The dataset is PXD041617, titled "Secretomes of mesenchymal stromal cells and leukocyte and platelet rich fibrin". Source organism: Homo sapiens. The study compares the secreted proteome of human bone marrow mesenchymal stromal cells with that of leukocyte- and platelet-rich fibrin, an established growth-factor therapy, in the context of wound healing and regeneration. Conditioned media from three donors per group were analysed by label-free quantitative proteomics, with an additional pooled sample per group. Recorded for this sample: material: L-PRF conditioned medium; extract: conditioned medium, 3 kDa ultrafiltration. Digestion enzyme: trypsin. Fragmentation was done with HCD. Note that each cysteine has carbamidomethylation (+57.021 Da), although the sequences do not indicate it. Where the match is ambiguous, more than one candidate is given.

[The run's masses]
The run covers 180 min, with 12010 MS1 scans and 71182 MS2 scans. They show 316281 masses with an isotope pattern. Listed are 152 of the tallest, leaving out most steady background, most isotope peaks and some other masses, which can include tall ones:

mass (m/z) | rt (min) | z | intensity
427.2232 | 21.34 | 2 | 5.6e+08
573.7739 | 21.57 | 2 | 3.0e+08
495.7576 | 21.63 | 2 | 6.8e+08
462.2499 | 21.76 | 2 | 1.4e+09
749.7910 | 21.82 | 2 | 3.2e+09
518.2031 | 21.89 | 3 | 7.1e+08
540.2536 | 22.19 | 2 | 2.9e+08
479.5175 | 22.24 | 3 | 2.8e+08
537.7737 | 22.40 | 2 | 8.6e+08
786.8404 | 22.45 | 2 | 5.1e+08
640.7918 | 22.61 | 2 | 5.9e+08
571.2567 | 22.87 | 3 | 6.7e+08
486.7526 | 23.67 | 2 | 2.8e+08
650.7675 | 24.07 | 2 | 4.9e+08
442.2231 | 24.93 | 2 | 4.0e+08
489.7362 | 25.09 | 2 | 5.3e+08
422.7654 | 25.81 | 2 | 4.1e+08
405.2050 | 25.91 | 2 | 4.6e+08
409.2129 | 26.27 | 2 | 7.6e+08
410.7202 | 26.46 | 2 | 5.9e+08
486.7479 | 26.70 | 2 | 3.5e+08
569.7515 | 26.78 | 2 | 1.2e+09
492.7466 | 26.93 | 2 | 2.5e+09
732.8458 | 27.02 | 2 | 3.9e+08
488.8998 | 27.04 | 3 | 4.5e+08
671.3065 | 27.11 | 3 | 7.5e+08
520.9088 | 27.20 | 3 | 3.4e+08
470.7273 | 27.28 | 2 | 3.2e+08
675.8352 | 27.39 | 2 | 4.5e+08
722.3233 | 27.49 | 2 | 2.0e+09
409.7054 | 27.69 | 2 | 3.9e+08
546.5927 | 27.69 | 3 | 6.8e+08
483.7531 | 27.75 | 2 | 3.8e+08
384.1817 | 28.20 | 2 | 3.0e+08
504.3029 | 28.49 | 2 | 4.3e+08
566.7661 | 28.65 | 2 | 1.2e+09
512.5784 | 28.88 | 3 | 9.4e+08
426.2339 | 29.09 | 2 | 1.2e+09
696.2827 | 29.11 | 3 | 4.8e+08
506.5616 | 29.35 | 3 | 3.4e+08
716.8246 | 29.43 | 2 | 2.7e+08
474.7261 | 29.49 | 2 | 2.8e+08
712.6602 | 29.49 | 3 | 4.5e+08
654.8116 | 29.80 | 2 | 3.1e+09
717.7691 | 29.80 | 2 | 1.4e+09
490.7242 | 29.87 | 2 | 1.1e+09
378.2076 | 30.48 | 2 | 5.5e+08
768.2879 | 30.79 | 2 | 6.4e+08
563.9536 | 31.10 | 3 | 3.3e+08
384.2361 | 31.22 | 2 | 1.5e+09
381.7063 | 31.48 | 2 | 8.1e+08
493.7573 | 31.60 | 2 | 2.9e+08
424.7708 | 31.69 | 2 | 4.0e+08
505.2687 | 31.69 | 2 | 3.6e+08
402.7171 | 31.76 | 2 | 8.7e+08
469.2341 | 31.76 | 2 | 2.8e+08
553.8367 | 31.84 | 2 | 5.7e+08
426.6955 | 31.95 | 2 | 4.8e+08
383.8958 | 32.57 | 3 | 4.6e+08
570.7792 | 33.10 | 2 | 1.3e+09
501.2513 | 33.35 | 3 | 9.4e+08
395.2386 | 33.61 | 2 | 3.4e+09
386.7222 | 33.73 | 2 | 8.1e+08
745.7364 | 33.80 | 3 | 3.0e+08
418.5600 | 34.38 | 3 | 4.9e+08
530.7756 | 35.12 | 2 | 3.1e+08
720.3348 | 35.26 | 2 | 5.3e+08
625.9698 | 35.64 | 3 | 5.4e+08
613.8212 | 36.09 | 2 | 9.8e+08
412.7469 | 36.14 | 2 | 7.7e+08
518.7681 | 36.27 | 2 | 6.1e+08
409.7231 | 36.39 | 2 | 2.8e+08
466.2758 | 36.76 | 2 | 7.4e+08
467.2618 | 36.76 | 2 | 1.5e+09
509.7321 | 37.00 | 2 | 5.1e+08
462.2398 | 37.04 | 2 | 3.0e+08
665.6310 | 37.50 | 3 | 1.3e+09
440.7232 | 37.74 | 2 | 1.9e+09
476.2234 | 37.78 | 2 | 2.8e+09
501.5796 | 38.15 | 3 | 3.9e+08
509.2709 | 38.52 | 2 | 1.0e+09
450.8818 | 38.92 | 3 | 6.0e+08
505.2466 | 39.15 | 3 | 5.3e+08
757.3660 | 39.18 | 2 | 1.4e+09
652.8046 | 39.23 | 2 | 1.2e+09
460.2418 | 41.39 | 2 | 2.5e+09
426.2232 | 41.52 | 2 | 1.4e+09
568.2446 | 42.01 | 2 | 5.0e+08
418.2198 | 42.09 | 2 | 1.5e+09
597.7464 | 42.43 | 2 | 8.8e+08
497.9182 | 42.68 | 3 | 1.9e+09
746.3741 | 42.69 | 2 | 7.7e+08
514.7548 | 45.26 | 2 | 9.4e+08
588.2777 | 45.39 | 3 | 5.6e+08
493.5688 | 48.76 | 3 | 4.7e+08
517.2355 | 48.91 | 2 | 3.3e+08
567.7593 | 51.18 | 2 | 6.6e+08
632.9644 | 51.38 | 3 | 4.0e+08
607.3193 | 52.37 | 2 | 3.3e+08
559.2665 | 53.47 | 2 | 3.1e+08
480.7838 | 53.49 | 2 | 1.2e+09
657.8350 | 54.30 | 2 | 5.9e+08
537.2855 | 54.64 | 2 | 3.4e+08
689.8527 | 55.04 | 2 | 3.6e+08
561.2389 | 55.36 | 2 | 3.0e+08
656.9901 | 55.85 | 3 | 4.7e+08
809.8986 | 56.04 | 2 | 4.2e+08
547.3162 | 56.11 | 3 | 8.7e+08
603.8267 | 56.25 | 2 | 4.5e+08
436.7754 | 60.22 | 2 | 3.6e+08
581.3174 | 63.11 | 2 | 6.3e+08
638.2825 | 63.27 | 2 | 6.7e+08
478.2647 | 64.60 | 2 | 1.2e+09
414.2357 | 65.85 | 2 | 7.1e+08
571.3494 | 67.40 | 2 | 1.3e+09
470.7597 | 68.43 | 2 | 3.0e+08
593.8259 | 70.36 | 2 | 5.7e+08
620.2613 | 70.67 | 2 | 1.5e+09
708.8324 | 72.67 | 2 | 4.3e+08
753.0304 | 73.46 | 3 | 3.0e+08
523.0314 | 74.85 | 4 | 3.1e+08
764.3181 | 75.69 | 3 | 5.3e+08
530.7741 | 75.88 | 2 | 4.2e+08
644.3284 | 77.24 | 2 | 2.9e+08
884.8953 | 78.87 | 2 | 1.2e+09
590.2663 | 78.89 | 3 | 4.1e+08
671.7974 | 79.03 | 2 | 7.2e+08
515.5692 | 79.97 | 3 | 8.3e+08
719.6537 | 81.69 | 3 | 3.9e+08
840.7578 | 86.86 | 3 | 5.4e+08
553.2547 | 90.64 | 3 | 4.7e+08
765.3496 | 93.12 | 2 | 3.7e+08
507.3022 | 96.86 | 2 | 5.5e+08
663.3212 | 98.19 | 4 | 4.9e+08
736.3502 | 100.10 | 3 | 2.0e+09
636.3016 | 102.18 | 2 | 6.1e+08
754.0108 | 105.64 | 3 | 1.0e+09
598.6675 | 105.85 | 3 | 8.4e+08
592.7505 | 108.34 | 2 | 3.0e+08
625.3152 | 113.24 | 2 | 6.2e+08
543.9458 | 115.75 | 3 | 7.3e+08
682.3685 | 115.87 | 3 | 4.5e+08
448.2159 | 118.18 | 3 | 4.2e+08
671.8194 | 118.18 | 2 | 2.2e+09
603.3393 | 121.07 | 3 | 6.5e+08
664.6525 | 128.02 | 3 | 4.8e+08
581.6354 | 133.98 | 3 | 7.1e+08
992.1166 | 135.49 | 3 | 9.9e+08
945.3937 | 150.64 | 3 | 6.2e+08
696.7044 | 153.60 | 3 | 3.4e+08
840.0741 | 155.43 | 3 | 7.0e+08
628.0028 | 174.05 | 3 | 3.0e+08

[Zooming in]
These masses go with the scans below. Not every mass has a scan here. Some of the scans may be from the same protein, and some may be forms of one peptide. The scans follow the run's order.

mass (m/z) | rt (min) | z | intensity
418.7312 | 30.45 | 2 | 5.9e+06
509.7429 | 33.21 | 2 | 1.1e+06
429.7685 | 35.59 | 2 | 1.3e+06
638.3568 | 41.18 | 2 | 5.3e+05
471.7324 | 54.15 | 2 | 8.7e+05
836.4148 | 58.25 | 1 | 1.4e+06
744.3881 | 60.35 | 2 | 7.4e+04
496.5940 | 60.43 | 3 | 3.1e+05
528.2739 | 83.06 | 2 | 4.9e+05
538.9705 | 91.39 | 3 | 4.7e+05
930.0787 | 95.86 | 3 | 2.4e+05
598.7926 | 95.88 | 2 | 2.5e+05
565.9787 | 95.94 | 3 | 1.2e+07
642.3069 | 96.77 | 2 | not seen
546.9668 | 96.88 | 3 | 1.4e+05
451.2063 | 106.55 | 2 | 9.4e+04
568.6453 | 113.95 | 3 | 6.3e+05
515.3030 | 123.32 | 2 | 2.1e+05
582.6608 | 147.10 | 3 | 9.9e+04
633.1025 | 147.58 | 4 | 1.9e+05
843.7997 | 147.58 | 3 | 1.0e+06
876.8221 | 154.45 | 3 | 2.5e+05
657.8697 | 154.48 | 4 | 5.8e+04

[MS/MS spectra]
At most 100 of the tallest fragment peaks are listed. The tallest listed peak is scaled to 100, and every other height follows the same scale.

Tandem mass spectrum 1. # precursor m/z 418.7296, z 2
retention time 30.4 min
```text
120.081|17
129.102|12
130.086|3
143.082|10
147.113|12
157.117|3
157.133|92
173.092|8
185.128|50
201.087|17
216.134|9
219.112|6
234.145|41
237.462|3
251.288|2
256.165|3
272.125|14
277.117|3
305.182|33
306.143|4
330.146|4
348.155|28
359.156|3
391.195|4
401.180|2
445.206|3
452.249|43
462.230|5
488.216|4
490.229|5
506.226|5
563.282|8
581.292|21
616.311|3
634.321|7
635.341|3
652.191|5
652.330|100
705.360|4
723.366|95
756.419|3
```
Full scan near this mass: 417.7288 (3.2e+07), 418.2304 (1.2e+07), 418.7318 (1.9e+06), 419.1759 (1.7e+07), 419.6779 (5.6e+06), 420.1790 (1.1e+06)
Peptide: LAAEFASK [99%]
From: Coagulation factor V (F5, P12259)
Peak identities: 652.330 = y6+; 723.366 = y7+; 157.133 = a2+; 185.128 = b2+; 452.249 = y4+; 234.145 = y2+; 305.182 = y3+; 348.155 = internal AEF; 581.292 = y5+; 120.081 = immonium F; 201.087 = internal AE; 272.125 = internal AAE; 147.113 = y1+; 129.102 = y1-H2O+; 143.082 = internal AA; 216.134 = y2-H2O+; 173.092 = internal AE-CO; 563.282 = y5-H2O+; 634.321 = y6-H2O+; 219.112 = internal FA; 705.360 = y7-H2O+; 330.146 = internal AEF-H2O; 306.143 = internal FAS; 130.086 = y1-NH3+; 277.117 = internal EF; 256.165 = b3+

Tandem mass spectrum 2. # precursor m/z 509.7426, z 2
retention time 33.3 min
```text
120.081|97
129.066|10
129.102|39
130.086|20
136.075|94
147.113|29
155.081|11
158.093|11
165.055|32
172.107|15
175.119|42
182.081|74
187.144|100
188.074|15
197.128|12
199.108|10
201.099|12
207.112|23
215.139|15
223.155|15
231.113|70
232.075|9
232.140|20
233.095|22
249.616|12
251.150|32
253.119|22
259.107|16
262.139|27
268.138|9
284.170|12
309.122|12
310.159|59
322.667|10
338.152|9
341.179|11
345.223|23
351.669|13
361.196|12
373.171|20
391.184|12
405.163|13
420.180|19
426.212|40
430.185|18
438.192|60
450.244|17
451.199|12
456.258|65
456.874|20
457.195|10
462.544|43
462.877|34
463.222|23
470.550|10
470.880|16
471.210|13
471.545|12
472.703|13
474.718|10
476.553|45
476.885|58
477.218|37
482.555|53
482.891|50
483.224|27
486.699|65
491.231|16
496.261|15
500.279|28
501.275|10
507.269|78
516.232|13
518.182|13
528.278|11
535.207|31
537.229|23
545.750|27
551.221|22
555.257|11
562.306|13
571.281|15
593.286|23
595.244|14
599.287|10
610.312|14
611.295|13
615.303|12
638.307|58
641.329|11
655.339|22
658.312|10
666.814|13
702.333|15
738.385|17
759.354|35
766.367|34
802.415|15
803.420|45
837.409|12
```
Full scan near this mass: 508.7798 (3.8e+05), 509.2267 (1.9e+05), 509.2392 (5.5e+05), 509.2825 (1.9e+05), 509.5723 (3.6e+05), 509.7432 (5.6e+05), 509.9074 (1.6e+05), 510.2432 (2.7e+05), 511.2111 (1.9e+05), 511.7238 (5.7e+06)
Peptide: HLQAGMQAY [98%]
From: Coagulation factor V (F5, P12259)
Peak identities: 136.075 = immonium Y; 507.269 = b5+; 182.081 = y1+; 638.307 = b6+; 766.367 = b7+; 251.150 = b2+; 253.119 = y2+; 450.244 = b4+; 223.155 = a2+; 610.312 = a6+; 361.196 = b3-H2O+; 837.409 = b8+

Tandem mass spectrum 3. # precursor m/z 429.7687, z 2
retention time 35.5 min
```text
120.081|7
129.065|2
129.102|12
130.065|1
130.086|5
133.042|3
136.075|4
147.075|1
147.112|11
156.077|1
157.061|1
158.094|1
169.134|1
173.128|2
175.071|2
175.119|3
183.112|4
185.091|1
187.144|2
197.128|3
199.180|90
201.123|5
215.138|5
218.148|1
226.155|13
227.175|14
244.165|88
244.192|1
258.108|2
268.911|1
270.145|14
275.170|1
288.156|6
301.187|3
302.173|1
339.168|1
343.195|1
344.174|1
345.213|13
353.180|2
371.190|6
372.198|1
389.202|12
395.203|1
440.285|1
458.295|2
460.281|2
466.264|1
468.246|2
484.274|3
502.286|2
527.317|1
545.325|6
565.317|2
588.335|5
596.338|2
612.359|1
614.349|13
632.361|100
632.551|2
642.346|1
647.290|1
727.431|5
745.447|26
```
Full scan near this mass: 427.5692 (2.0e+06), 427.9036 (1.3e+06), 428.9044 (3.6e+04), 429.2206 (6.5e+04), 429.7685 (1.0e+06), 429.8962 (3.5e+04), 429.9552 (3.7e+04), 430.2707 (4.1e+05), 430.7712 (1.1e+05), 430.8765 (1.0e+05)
Peptide: IISSLTPK [99%]
From: Coagulation factor V (F5, P12259)
Peak identities: 632.361 = y6+; 199.180 = a2+; 244.165 = y2+; 745.447 = y7+; 270.145 = internal ISS-H2O; 227.175 = b2+; 345.213 = y3+; 226.155 = y2-H2O+; 614.349 = y6-H2O+; 389.202 = internal SSLT; 129.102 = y1-H2O+; 147.112 = y1+; 288.156 = internal ISS; 545.325 = y5+; 727.431 = y7-H2O+; 130.086 = y1-NH3+; 215.138 = internal LT; 201.123 = internal IS; 183.112 = internal IS-H2O; 197.128 = internal LT-H2O; 458.295 = y4+; 173.128 = internal IS-CO; 175.071 = internal SS; 187.144 = internal LT-CO; 147.075 = internal SS-CO; 527.317 = y5-H2O+; 157.061 = internal SS-H2O; 440.285 = y4-H2O+; 302.173 = internal SLT

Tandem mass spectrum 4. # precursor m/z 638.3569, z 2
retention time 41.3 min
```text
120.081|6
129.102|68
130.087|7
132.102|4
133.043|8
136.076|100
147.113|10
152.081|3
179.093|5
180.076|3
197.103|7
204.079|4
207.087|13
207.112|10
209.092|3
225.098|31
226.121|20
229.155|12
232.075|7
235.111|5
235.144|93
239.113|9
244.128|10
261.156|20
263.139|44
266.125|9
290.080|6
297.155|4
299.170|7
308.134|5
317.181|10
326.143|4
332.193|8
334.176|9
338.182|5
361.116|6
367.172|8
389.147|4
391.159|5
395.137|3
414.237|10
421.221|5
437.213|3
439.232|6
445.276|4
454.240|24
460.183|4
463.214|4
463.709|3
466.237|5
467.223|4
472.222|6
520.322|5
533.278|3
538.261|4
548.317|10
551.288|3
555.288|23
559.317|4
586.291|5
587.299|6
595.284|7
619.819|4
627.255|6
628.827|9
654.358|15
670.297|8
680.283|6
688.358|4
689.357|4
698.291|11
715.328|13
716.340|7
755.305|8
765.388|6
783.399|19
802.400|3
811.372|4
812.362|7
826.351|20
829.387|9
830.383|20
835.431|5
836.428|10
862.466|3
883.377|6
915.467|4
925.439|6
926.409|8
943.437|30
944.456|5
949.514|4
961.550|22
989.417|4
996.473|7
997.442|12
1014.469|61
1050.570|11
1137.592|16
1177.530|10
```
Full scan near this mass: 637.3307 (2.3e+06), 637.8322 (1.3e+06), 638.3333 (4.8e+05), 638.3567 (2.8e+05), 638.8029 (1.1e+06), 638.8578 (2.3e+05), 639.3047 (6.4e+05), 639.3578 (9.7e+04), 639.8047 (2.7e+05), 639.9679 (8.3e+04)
Peptide: ADKPLSIHPQGI [40%]; or other [60%]
From: Coagulation factor V (F5, P12259), if the peptide is right
Peak identities: 961.550 = y9+; 414.237 = y4+; 317.181 = y3+; 299.170 = y3-H2O+; 132.102 = y1+; 297.155 = b3-H2O+; 551.288 = y5+; 862.466 = b8+

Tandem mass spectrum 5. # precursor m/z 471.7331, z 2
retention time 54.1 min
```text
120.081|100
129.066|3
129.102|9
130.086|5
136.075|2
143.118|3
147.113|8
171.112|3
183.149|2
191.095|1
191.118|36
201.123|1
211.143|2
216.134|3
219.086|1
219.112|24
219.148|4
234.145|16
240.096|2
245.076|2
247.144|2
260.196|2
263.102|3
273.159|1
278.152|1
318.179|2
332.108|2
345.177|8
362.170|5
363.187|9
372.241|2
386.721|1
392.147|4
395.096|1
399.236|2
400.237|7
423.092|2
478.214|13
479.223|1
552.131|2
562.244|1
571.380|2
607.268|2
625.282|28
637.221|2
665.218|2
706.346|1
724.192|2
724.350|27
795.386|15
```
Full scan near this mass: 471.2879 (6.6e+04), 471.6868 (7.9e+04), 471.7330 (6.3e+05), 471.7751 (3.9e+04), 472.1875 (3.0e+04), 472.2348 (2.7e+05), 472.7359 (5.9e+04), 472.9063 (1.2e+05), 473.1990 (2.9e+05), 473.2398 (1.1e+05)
Peptide: FAVFDESK [99%]
From: Coagulation factor V (F5, P12259)
Peak identities: 120.081 = immonium F; 191.118 = a2+; 625.282 = y5+; 724.350 = y6+; 219.112 = b2+; 234.145 = y2+; 795.386 = y7+; 478.214 = y4+; 129.102 = y1-H2O+; 363.187 = y3+; 147.113 = y1+; 345.177 = y3-H2O+; 362.170 = internal VFD; 130.086 = y1-NH3+; 219.148 = internal VF-CO; 392.147 = internal FDE; 216.134 = y2-H2O+; 263.102 = internal FD; 143.118 = internal AV-CO; 171.112 = internal AV; 245.076 = internal DE; 332.108 = internal DES; 318.179 = b3+; 247.144 = internal VF; 607.268 = y5-H2O+; 706.346 = y6-H2O+

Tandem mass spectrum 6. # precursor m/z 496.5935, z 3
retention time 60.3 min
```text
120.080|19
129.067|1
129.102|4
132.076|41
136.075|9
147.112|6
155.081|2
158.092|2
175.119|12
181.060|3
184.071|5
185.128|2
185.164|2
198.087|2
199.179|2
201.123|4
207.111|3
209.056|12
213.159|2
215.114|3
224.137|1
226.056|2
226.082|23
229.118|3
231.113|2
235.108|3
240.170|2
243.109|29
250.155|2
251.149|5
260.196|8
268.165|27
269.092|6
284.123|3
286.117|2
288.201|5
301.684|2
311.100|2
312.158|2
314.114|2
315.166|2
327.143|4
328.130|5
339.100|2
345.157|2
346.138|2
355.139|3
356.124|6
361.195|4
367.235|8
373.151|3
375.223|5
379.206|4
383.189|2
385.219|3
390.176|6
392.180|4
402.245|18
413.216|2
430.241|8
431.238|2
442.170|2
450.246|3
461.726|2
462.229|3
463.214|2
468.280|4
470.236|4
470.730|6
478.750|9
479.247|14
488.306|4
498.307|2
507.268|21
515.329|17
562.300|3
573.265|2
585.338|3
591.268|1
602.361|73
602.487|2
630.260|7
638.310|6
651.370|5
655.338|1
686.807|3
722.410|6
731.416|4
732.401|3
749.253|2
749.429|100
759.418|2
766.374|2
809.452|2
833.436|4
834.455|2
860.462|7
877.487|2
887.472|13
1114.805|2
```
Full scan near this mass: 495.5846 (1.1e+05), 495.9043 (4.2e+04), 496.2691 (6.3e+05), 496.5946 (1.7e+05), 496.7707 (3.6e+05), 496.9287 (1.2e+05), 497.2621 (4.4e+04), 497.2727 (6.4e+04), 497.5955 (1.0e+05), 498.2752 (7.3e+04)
Against scan 2, this peptide measures about 469.29 Da heavier. Shared peaks include scan 2's b2+, b4+, b5+, b6+ and b7+. Moved by the same mass: that scan's y1+ to 651.370 (y5+ here), y2+ to 722.410 (y6+ here).
Peptide: HLQAGMQAYIDIK [90%]
From: Coagulation factor V (F5, P12259)
Peak identities: 507.268 = b5+; 136.075 = immonium Y; 260.196 = y2+; 722.410 = y6+; 147.112 = y1+; 638.310 = b6+; 251.149 = b2+; 375.223 = y3+; 651.370 = y5+; 129.102 = y1-H2O+; 379.206 = b3+; 833.436 = y7-NH3+; 488.306 = y4+; 361.195 = b3-H2O+; 450.246 = b4+; 766.374 = b7+
Probable second peptide in the scan: NQFSLNLR (2+, m/z 496.27): 175.119 = y1+; 243.109 = b2+; 288.201 = y2+; 390.176 = b3+; 402.245 = y3+; 515.329 = y4+; 602.361 = y5+; 749.429 = y6+; 877.487 = y7+

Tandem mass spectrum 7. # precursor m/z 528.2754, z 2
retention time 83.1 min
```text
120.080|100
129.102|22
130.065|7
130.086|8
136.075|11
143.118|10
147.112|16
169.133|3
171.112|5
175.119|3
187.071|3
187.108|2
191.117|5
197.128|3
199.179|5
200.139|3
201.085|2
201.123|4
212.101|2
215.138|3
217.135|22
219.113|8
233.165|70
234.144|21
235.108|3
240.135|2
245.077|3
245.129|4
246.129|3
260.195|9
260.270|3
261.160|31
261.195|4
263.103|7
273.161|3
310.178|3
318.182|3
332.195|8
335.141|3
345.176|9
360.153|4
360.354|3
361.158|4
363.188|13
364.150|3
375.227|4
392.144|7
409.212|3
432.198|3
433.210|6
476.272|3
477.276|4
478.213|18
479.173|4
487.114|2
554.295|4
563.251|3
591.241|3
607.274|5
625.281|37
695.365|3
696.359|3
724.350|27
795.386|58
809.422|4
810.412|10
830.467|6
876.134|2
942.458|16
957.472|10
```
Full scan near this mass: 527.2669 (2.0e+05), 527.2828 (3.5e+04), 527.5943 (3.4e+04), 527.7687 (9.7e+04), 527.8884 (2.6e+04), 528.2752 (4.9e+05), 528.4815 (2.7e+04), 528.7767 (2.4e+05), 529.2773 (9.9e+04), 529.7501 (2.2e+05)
Compared with scan 5, this peptide measures about 113.08 Da heavier. Shared peaks include scan 5's y1+, y2+, y3+, y4+, y5+, y6+ and y7+. Shifted by that mass: that scan's b2+ to 332.195 (b3+ here).
Peptide: LFAVFDESK [99%]
From: Coagulation factor V (F5, P12259)
Peak identities: 120.080 = immonium F; 233.165 = a2+; 795.386 = y7+; 625.281 = y5+; 261.160 = b2+; 724.350 = y6+; 129.102 = y1-H2O+; 234.144 = y2+; 478.213 = y4+; 942.458 = y8+; 147.112 = y1+; 363.188 = y3+; 143.118 = internal AV-CO; 345.176 = y3-H2O+; 219.113 = internal FA; 332.195 = b3+; 130.086 = y1-NH3+; 263.103 = internal FD; 392.144 = internal FDE; 433.210 = internal AVFD; 607.274 = y5-H2O+; 171.112 = internal AV; 191.117 = internal FA-CO; 479.173 = internal FDES; 235.108 = internal FD-CO; 245.077 = internal DE; 318.182 = internal FAV

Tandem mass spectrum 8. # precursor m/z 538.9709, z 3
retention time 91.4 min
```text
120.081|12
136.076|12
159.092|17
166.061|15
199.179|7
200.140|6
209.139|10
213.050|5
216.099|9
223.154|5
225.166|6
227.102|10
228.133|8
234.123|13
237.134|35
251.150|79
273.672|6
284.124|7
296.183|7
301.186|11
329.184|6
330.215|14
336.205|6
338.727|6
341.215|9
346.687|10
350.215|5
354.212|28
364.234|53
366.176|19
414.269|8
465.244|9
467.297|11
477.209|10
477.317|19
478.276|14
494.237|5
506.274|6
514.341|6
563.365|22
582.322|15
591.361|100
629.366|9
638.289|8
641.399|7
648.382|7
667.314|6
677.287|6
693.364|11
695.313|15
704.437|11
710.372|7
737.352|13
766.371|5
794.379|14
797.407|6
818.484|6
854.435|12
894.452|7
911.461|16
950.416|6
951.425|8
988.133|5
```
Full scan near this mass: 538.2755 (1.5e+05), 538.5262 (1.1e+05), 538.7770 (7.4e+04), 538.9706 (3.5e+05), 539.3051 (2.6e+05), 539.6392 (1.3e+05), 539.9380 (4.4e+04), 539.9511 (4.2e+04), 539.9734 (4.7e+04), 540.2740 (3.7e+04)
Peptide: LHLLNIGGSQDIHVV [99%]
From: Coagulation factor V (F5, P12259)
Peak identities: 591.361 = b5+; 251.150 = b2+; 364.234 = b3+; 237.134 = internal HV; 354.212 = y3+; 563.365 = a5+; 477.317 = b4+; 366.176 = internal DIH; 911.461 = y9+; 582.322 = y5+; 478.276 = internal HLLN; 854.435 = y8+; 467.297 = y4+; 693.364 = y6-NH3+; 704.437 = b6+; 209.139 = internal HV-CO; 346.687 = y6-H2O++; 341.215 = internal LLN; 465.244 = internal DIHV; 216.099 = internal SQ; 228.133 = internal LN; 710.372 = y6+; 296.183 = b5++; 818.484 = b8+; 200.140 = internal LN-CO; 797.407 = y7+; 494.237 = internal QDIH; 223.154 = a2+; 350.215 = internal IHV

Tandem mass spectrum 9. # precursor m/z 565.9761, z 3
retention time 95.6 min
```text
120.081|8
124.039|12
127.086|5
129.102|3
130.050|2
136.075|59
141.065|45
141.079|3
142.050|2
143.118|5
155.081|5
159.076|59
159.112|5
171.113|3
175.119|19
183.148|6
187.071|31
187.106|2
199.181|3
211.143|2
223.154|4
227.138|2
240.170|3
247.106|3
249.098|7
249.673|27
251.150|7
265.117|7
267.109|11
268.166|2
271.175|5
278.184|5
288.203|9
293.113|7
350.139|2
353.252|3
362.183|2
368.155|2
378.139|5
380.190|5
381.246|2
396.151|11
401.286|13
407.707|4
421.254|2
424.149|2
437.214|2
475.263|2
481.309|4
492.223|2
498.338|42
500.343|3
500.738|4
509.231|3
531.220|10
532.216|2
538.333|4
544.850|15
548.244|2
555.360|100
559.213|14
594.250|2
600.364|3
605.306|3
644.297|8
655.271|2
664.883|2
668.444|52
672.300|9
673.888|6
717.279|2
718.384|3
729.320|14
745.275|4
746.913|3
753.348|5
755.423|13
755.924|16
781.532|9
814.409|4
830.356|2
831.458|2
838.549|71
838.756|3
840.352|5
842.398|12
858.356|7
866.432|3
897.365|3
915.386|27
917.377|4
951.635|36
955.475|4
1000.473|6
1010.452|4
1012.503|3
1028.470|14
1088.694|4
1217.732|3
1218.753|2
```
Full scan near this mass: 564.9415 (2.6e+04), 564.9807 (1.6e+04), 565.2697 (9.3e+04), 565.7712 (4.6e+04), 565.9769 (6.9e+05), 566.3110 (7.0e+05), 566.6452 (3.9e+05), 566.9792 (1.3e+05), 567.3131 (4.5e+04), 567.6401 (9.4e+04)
Peptide: GEYEEHLGILGPIIR [99%]
From: Coagulation factor V (F5, P12259)
Peak identities: 555.360 = y5+; 838.549 = y8+; 136.075 = immonium Y; 159.076 = a2+; 668.444 = y6+; 498.338 = y4+; 951.635 = y9+; 187.071 = b2+; 915.386 = b8+; 249.673 = y4++; 175.119 = y1+; 755.924 = y13++ 13C; 544.850 = y10++; 559.213 = internal YEEH; 1028.470 = b9+; 401.286 = y3+; 755.423 = y13++; 267.109 = internal EH; 396.151 = internal EEH; 781.532 = y7+; 288.203 = y2+; 251.150 = internal HL; 293.113 = internal EY; 249.098 = internal EH-H2O; 858.356 = b7+; 265.117 = internal EY-CO; 183.148 = internal PI-CO; 673.888 = y12++; 1000.473 = a9+; 840.352 = b7-H2O+; 155.081 = internal GP; 378.139 = internal EEH-H2O; 271.175 = y2-NH3+; 278.184 = y5++; 380.190 = internal EHL; 127.086 = internal GP-CO; 143.118 = internal LG-CO; 1088.694 = y10+; 745.275 = b6+; 481.309 = y4-NH3+; 223.154 = internal HL-CO; 538.333 = y5-NH3+; 1010.452 = b9-H2O+; 171.113 = internal LG; 897.365 = b8-H2O+; 600.364 = y11-H2O++; 746.913 = y13-NH3++; 509.231 = internal EEHL; 1217.732 = y11+; 211.143 = internal PI; 437.214 = internal EHLG; 268.166 = internal LGP; 717.279 = a6+; 421.254 = internal HLGI; 362.183 = internal EHL-H2O; 664.883 = y12-H2O++; 381.246 = internal ILGP

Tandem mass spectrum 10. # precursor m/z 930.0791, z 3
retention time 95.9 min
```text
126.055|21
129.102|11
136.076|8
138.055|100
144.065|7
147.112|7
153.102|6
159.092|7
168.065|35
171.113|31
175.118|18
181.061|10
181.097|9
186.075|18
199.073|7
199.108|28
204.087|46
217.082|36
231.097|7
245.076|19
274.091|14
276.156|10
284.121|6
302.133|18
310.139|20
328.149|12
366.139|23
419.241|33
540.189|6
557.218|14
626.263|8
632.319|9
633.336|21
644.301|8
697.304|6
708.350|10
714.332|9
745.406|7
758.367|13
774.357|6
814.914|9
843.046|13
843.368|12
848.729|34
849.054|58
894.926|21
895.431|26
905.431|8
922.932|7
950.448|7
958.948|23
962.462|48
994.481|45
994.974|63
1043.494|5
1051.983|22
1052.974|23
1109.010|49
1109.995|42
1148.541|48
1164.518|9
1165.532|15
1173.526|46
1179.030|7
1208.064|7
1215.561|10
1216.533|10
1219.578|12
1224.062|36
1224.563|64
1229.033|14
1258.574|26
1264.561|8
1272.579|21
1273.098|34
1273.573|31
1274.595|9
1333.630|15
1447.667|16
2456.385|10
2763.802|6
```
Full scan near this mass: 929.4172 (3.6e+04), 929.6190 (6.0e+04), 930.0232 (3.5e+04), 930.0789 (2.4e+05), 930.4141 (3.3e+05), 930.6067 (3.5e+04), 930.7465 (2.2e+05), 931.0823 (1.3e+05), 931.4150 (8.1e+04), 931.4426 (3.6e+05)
Peptide: DEPTENDAQCLTRPYYSDVDIMR [99%]
From: Coagulation factor V (F5, P12259)
Peak identities: 1224.563 = y20++ 13C; 994.974 = y16++ 13C; 1109.010 = y18++; 1173.526 = y19++; 994.481 = y16++; 1224.062 = y20++; 217.082 = a2+; 419.241 = y3+; 895.431 = y14++ 13C; 1258.574 = y10+; 958.948 = y15++; 1051.983 = y17++; 894.926 = y14++; 633.336 = y5+; 1272.579 = y21++; 310.139 = internal EPT-H2O; 245.076 = b2+; 175.118 = y1+; 302.133 = internal SDV; 557.218 = internal PTEND; 758.367 = y12++; 328.149 = internal EPT; 1215.561 = y20-NH3++; 814.914 = y13++; 1164.518 = y19-H2O++; 136.076 = immonium Y; 950.448 = y15-NH3++; 284.121 = internal SDV-H2O

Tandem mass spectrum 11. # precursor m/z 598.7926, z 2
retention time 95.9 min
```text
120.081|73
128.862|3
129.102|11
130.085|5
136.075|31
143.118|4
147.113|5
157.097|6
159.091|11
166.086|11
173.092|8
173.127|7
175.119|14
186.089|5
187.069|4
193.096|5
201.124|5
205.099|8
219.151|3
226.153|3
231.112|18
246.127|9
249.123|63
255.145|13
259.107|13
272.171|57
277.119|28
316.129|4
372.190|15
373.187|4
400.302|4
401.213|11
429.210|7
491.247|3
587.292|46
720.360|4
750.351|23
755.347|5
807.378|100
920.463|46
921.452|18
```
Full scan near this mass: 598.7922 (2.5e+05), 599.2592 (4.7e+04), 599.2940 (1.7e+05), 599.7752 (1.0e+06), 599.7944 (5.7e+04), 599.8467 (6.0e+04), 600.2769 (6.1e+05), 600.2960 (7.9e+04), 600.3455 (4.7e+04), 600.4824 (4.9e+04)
Peptide: EFLGYWEPR [99%]
From: Coagulation factor V (F5, P12259)
Peak identities: 807.378 = y6+; 120.081 = immonium F; 249.123 = a2+; 272.171 = y2+; 587.292 = y4+; 920.463 = y7+; 136.075 = immonium Y; 277.119 = b2+; 750.351 = y5+; 372.190 = b3-H2O+; 175.119 = y1+; 259.107 = b2-H2O+; 255.145 = y2-NH3+; 401.213 = y3+; 159.091 = immonium W; 429.210 = b4-H2O+; 316.129 = internal WE

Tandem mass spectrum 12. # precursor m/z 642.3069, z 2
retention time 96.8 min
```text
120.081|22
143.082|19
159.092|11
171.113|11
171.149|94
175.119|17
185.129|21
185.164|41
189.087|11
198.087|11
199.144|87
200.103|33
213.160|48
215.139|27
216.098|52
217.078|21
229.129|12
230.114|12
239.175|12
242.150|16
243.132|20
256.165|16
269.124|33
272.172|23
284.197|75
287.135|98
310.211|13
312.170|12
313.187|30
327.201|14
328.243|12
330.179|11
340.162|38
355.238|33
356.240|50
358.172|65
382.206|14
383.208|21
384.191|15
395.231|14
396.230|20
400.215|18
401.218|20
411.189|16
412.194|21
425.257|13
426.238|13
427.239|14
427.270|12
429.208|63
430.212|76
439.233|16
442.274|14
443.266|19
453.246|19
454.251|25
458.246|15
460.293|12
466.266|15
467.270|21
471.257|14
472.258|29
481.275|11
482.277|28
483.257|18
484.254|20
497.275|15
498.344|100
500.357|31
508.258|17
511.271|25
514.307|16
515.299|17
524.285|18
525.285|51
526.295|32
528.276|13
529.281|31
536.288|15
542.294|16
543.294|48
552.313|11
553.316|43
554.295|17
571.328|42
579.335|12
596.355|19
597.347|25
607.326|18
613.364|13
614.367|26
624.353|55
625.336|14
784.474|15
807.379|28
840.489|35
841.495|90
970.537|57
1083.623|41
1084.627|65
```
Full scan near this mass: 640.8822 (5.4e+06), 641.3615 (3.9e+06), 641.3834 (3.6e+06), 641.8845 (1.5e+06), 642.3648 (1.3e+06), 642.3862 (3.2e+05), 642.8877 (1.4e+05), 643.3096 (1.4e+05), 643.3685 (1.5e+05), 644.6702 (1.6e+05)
Peptide: SEFLGYWEPR [45%]; or other [55%]
From: Coagulation factor V (F5, P12259), if the peptide is right
Peak identities: 807.379 = y6+; 272.172 = y2+; 120.081 = immonium F; 383.208 = y3-H2O+; 217.078 = b2+; 401.218 = y3+; 175.119 = y1+; 384.191 = y3-NH3+; 189.087 = a2+; 159.092 = immonium W

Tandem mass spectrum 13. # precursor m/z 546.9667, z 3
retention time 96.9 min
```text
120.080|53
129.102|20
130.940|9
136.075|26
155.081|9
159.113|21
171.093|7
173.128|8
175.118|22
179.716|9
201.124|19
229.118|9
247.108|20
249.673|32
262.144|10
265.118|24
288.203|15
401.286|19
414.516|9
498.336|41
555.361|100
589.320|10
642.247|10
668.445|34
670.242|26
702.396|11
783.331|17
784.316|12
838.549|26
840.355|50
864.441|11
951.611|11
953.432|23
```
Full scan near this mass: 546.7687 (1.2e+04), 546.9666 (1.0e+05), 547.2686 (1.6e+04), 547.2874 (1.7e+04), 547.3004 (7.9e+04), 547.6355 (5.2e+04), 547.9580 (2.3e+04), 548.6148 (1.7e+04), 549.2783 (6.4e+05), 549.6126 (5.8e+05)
Against scan 9, the neutral mass is about 57.03 Da lighter. Recurring here: that scan's y1+, y2+, y3+, y4+, y4++, y5+, y6+ and y8+.
Peptide: EYEEHLGILGPIIR [99%]
From: Coagulation factor V (F5, P12259)
Peak identities: 555.361 = y5+; 840.355 = b7-H2O+; 498.336 = y4+; 668.445 = y6+; 249.673 = y4++; 670.242 = b5-H2O+; 838.549 = y8+; 136.075 = immonium Y; 265.118 = a2+; 953.432 = b8-H2O+; 175.118 = y1+; 401.286 = y3+; 783.331 = b6-H2O+; 288.203 = y2+; 155.081 = internal GP

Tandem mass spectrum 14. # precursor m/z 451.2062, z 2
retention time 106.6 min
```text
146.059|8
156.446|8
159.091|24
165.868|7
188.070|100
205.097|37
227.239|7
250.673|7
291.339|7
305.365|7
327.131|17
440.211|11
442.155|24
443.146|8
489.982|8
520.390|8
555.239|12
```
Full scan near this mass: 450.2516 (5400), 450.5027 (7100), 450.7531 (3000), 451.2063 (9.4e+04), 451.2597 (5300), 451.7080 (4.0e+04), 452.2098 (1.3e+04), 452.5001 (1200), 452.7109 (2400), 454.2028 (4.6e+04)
Peptide: DPDNIAAW [80%]; or other [20%]
From: Coagulation factor V (F5, P12259), if the peptide is right
Peak identities: 205.097 = y1+; 159.091 = immonium W; 442.155 = b4+; 327.131 = internal PDN; 555.239 = b5+; 440.211 = internal PDNI

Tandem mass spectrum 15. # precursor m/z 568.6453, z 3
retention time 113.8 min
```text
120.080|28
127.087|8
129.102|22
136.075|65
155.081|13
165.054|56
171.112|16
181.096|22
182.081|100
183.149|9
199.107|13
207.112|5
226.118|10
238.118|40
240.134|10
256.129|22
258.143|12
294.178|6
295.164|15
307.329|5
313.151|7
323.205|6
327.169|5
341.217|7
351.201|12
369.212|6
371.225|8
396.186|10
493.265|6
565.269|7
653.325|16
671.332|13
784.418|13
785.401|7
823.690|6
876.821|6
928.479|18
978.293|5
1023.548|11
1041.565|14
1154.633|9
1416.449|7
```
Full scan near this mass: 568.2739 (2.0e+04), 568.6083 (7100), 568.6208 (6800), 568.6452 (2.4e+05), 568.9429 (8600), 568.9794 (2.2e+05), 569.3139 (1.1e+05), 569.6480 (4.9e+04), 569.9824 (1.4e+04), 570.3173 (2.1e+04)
Peptide: EKPQSTISGLLGPTLY [99%]
From: Coagulation factor V (F5, P12259)
Peak identities: 182.081 = y1+; 136.075 = immonium Y; 238.118 = internal GPT-H2O; 181.096 = internal PT-H2O; 256.129 = internal GPT; 928.479 = b9+; 653.325 = b6-H2O+; 171.112 = internal GL; 295.164 = y2+; 1041.565 = b10+; 784.418 = b7+; 199.107 = internal PT; 155.081 = internal GP; 671.332 = b6+; 258.143 = b2+; 1023.548 = b10-H2O+; 226.118 = internal PQ; 240.134 = b2-H2O+; 1154.633 = b11+; 371.225 = internal ISGL; 127.087 = internal GP-CO; 313.151 = internal PQS; 341.217 = internal GLLG; 369.212 = internal LGPT; 493.265 = y4+; 327.169 = b6-H2O++

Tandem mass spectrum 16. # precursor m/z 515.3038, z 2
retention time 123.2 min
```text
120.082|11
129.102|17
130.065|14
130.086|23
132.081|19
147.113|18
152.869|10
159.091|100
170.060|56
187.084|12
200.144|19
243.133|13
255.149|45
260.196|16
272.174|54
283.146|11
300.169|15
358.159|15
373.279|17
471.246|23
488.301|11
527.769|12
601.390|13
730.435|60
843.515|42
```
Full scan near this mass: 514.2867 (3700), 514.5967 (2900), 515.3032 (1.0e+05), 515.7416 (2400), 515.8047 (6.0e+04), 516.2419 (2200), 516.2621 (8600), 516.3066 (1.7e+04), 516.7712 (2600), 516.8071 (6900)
Peptide: WLEIDLLK [99%]
From: Coagulation factor V (F5, P12259)
Peak identities: 159.091 = immonium W; 730.435 = y6+; 272.174 = a2+; 843.515 = y7+; 471.246 = internal LEID; 130.086 = y1-NH3+; 147.113 = y1+; 373.279 = y3+; 129.102 = y1-H2O+; 260.196 = y2+; 358.159 = internal EID; 300.169 = b2+; 601.390 = y5+; 243.133 = internal LE; 488.301 = y4+

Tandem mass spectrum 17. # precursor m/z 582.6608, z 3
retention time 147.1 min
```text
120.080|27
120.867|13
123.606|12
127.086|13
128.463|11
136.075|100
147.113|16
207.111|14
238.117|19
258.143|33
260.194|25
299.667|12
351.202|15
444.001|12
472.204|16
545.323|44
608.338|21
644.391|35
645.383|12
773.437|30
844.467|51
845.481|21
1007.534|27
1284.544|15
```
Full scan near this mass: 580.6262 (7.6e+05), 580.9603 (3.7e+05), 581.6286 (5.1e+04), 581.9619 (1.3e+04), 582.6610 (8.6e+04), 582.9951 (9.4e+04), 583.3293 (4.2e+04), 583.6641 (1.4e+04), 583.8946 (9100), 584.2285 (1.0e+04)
Peptide: SGLLGPTLYAEVGDIIK [99%]
From: Coagulation factor V (F5, P12259)
Peak identities: 136.075 = immonium Y; 844.467 = y8+; 545.323 = y5+; 644.391 = y6+; 258.143 = b3+; 773.437 = y7+; 1007.534 = y9+; 260.194 = y2+; 608.338 = b7-H2O+; 147.113 = y1+

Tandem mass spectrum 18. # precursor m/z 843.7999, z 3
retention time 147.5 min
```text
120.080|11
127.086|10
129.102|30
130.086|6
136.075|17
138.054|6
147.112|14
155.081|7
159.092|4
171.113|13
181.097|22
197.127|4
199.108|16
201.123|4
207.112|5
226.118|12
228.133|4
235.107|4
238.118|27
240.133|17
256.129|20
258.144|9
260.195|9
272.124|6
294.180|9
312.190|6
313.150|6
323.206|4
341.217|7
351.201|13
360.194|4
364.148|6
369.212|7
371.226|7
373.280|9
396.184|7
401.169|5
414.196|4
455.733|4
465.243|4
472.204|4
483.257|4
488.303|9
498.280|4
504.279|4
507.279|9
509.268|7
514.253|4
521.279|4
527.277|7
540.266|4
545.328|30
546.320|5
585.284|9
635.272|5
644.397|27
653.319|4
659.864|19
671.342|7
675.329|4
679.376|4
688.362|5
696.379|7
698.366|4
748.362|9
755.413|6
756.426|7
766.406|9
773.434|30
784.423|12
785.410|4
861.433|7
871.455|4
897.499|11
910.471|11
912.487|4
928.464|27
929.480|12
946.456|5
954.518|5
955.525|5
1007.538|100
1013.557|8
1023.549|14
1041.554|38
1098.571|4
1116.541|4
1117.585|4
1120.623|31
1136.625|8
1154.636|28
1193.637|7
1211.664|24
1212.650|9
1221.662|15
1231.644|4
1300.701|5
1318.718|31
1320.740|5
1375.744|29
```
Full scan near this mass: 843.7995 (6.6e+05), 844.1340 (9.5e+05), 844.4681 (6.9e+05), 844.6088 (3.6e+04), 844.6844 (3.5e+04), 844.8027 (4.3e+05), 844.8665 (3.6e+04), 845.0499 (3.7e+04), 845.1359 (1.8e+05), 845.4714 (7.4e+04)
Relative to scan 17, this peptide measures about 783.42 Da heavier. Recurring here: scan 17's y1+, y2+, y5+, y6+, y7+ and y9+. Moved by the same mass: that scan's b3+ to 1041.554 (b10+ here).
Peptide: EKPQSTISGLLGPTLYAEVGDIIK [99%]
From: Coagulation factor V (F5, P12259)
Peak identities: 1007.538 = y9+; 1041.554 = b10+; 1318.718 = y12+; 1120.623 = y10+; 773.434 = y7+; 129.102 = y1-H2O+; 545.328 = y5+; 1375.744 = y13+; 1154.636 = b11+; 644.397 = y6+; 928.464 = b9+; 238.118 = internal GPT-H2O; 1211.664 = b12+; 181.097 = internal PT-H2O; 256.129 = internal GPT; 659.864 = y12++; 240.133 = b2-H2O+; 136.075 = immonium Y; 199.108 = internal PT; 1221.662 = y11+; 1023.549 = b10-H2O+; 147.112 = y1+; 171.113 = internal GL; 784.423 = b7+; 226.118 = internal PQ; 910.471 = b9-H2O+; 127.086 = internal GP-CO; 373.280 = y3+; 258.144 = b2+; 260.195 = y2+; 766.406 = b7-H2O+; 294.180 = internal PTL-H2O; 488.303 = y4+; 1013.557 = a10+; 1136.625 = y22++; 1193.637 = b12-H2O+; 341.217 = internal GLLG; 527.277 = internal PQSTI; 155.081 = internal GP; 369.212 = internal LGPT; 756.426 = a7+; 696.379 = b14-H2O++; 371.226 = internal ISGL; 671.342 = b6+; 272.124 = internal VGD; 313.150 = internal PQS; 312.190 = internal PTL; 364.148 = internal YAE; 130.086 = y1-NH3+; 1300.701 = y12-H2O+; 207.112 = internal YA-CO; 483.257 = b4+; 653.319 = b6-H2O+; 675.329 = internal PTLYAE; 504.279 = y9++; 465.243 = b4-H2O+; 201.123 = internal IS; 235.107 = internal YA; 455.733 = b9-H2O++; 521.279 = b10++; 871.455 = b8+; 414.196 = internal PQST; 679.376 = y13-H2O++

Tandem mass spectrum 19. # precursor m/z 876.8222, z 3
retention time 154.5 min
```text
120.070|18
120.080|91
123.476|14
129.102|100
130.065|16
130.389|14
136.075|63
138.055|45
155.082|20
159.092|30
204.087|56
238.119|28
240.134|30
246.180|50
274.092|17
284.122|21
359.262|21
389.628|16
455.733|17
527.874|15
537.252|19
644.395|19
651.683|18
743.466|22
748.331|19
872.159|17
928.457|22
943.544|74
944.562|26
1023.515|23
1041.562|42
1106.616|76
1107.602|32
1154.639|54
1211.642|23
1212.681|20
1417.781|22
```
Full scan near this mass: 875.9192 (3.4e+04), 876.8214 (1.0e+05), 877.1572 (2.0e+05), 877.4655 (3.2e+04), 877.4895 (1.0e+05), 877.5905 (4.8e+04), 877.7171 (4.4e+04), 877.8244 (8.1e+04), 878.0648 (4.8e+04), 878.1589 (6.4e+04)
Against scan 18, this peptide measures about 99.07 Da heavier. Shared peaks include that scan's b9+, b10+, b11+ and b12+. Shifted by that mass: that scan's y1+ to 246.180 (y2+ here), y2+ to 359.262 (y3+ here), y5+ to 644.395 (y6+ here), y6+ to 743.466 (y7+ here), y9+ to 1106.616 (y10+ here).
Peptide: EKPQSTISGLLGPTLYAEVGDIIKV [90%]
From: Coagulation factor V (F5, P12259)
Peak identities: 1106.616 = y10+; 943.544 = y9+; 136.075 = immonium Y; 1154.639 = b11+; 246.180 = y2+; 1041.562 = b10+; 240.134 = b2-H2O+; 1211.642 = b12+; 1417.781 = y13+; 928.457 = b9+; 743.466 = y7+; 359.262 = y3+; 155.082 = internal GP; 644.395 = y6+; 455.733 = b9-H2O++

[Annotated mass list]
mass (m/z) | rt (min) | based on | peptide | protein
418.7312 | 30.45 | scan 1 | LAAEFASK | F5
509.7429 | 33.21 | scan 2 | HLQAGMQAY | F5
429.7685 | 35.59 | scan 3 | IISSLTPK | F5
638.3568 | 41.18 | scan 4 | ADKPLSIHPQGI (only a guess) | F5, if the peptide is right
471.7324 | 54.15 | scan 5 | FAVFDESK | F5
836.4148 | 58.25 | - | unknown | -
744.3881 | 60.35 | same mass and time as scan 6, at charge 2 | HLQAGMQAYIDIK | F5
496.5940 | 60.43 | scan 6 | HLQAGMQAYIDIK | F5
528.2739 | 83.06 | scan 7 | LFAVFDESK | F5
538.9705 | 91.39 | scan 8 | LHLLNIGGSQDIHVV | F5
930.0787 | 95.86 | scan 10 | DEPTENDAQCLTRPYYSDVDIMR | F5
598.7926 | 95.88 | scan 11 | EFLGYWEPR | F5
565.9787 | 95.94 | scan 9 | GEYEEHLGILGPIIR | F5
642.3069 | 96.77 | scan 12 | SEFLGYWEPR (only a guess) | F5, if the peptide is right
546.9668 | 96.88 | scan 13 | EYEEHLGILGPIIR | F5
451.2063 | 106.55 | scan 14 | DPDNIAAW (uncertain) | F5, if the peptide is right
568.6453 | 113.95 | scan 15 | EKPQSTISGLLGPTLY | F5
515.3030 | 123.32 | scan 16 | WLEIDLLK | F5
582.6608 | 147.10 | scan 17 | SGLLGPTLYAEVGDIIK | F5
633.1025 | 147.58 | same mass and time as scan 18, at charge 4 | EKPQSTISGLLGPTLYAEVGDIIK | F5
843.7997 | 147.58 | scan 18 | EKPQSTISGLLGPTLYAEVGDIIK | F5
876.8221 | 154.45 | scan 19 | EKPQSTISGLLGPTLYAEVGDIIKV | F5
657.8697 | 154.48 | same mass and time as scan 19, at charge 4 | EKPQSTISGLLGPTLYAEVGDIIKV | F5

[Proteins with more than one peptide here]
- Scans 1, 2, 3, 5, 6, 7, 8, 9, 10, 11, 13, 15, 16, 17, 18 and 19: 16 peptides of Coagulation factor V (F5, P12259). These scans cover residues 76-100, 214-222, 307-327, 491-513, 1635-1649, 1828-1842, 1927-1935, 1953-1960 and 2122-2129 of its 2224 residues. Scans 4, 12 and 14 may belong here too.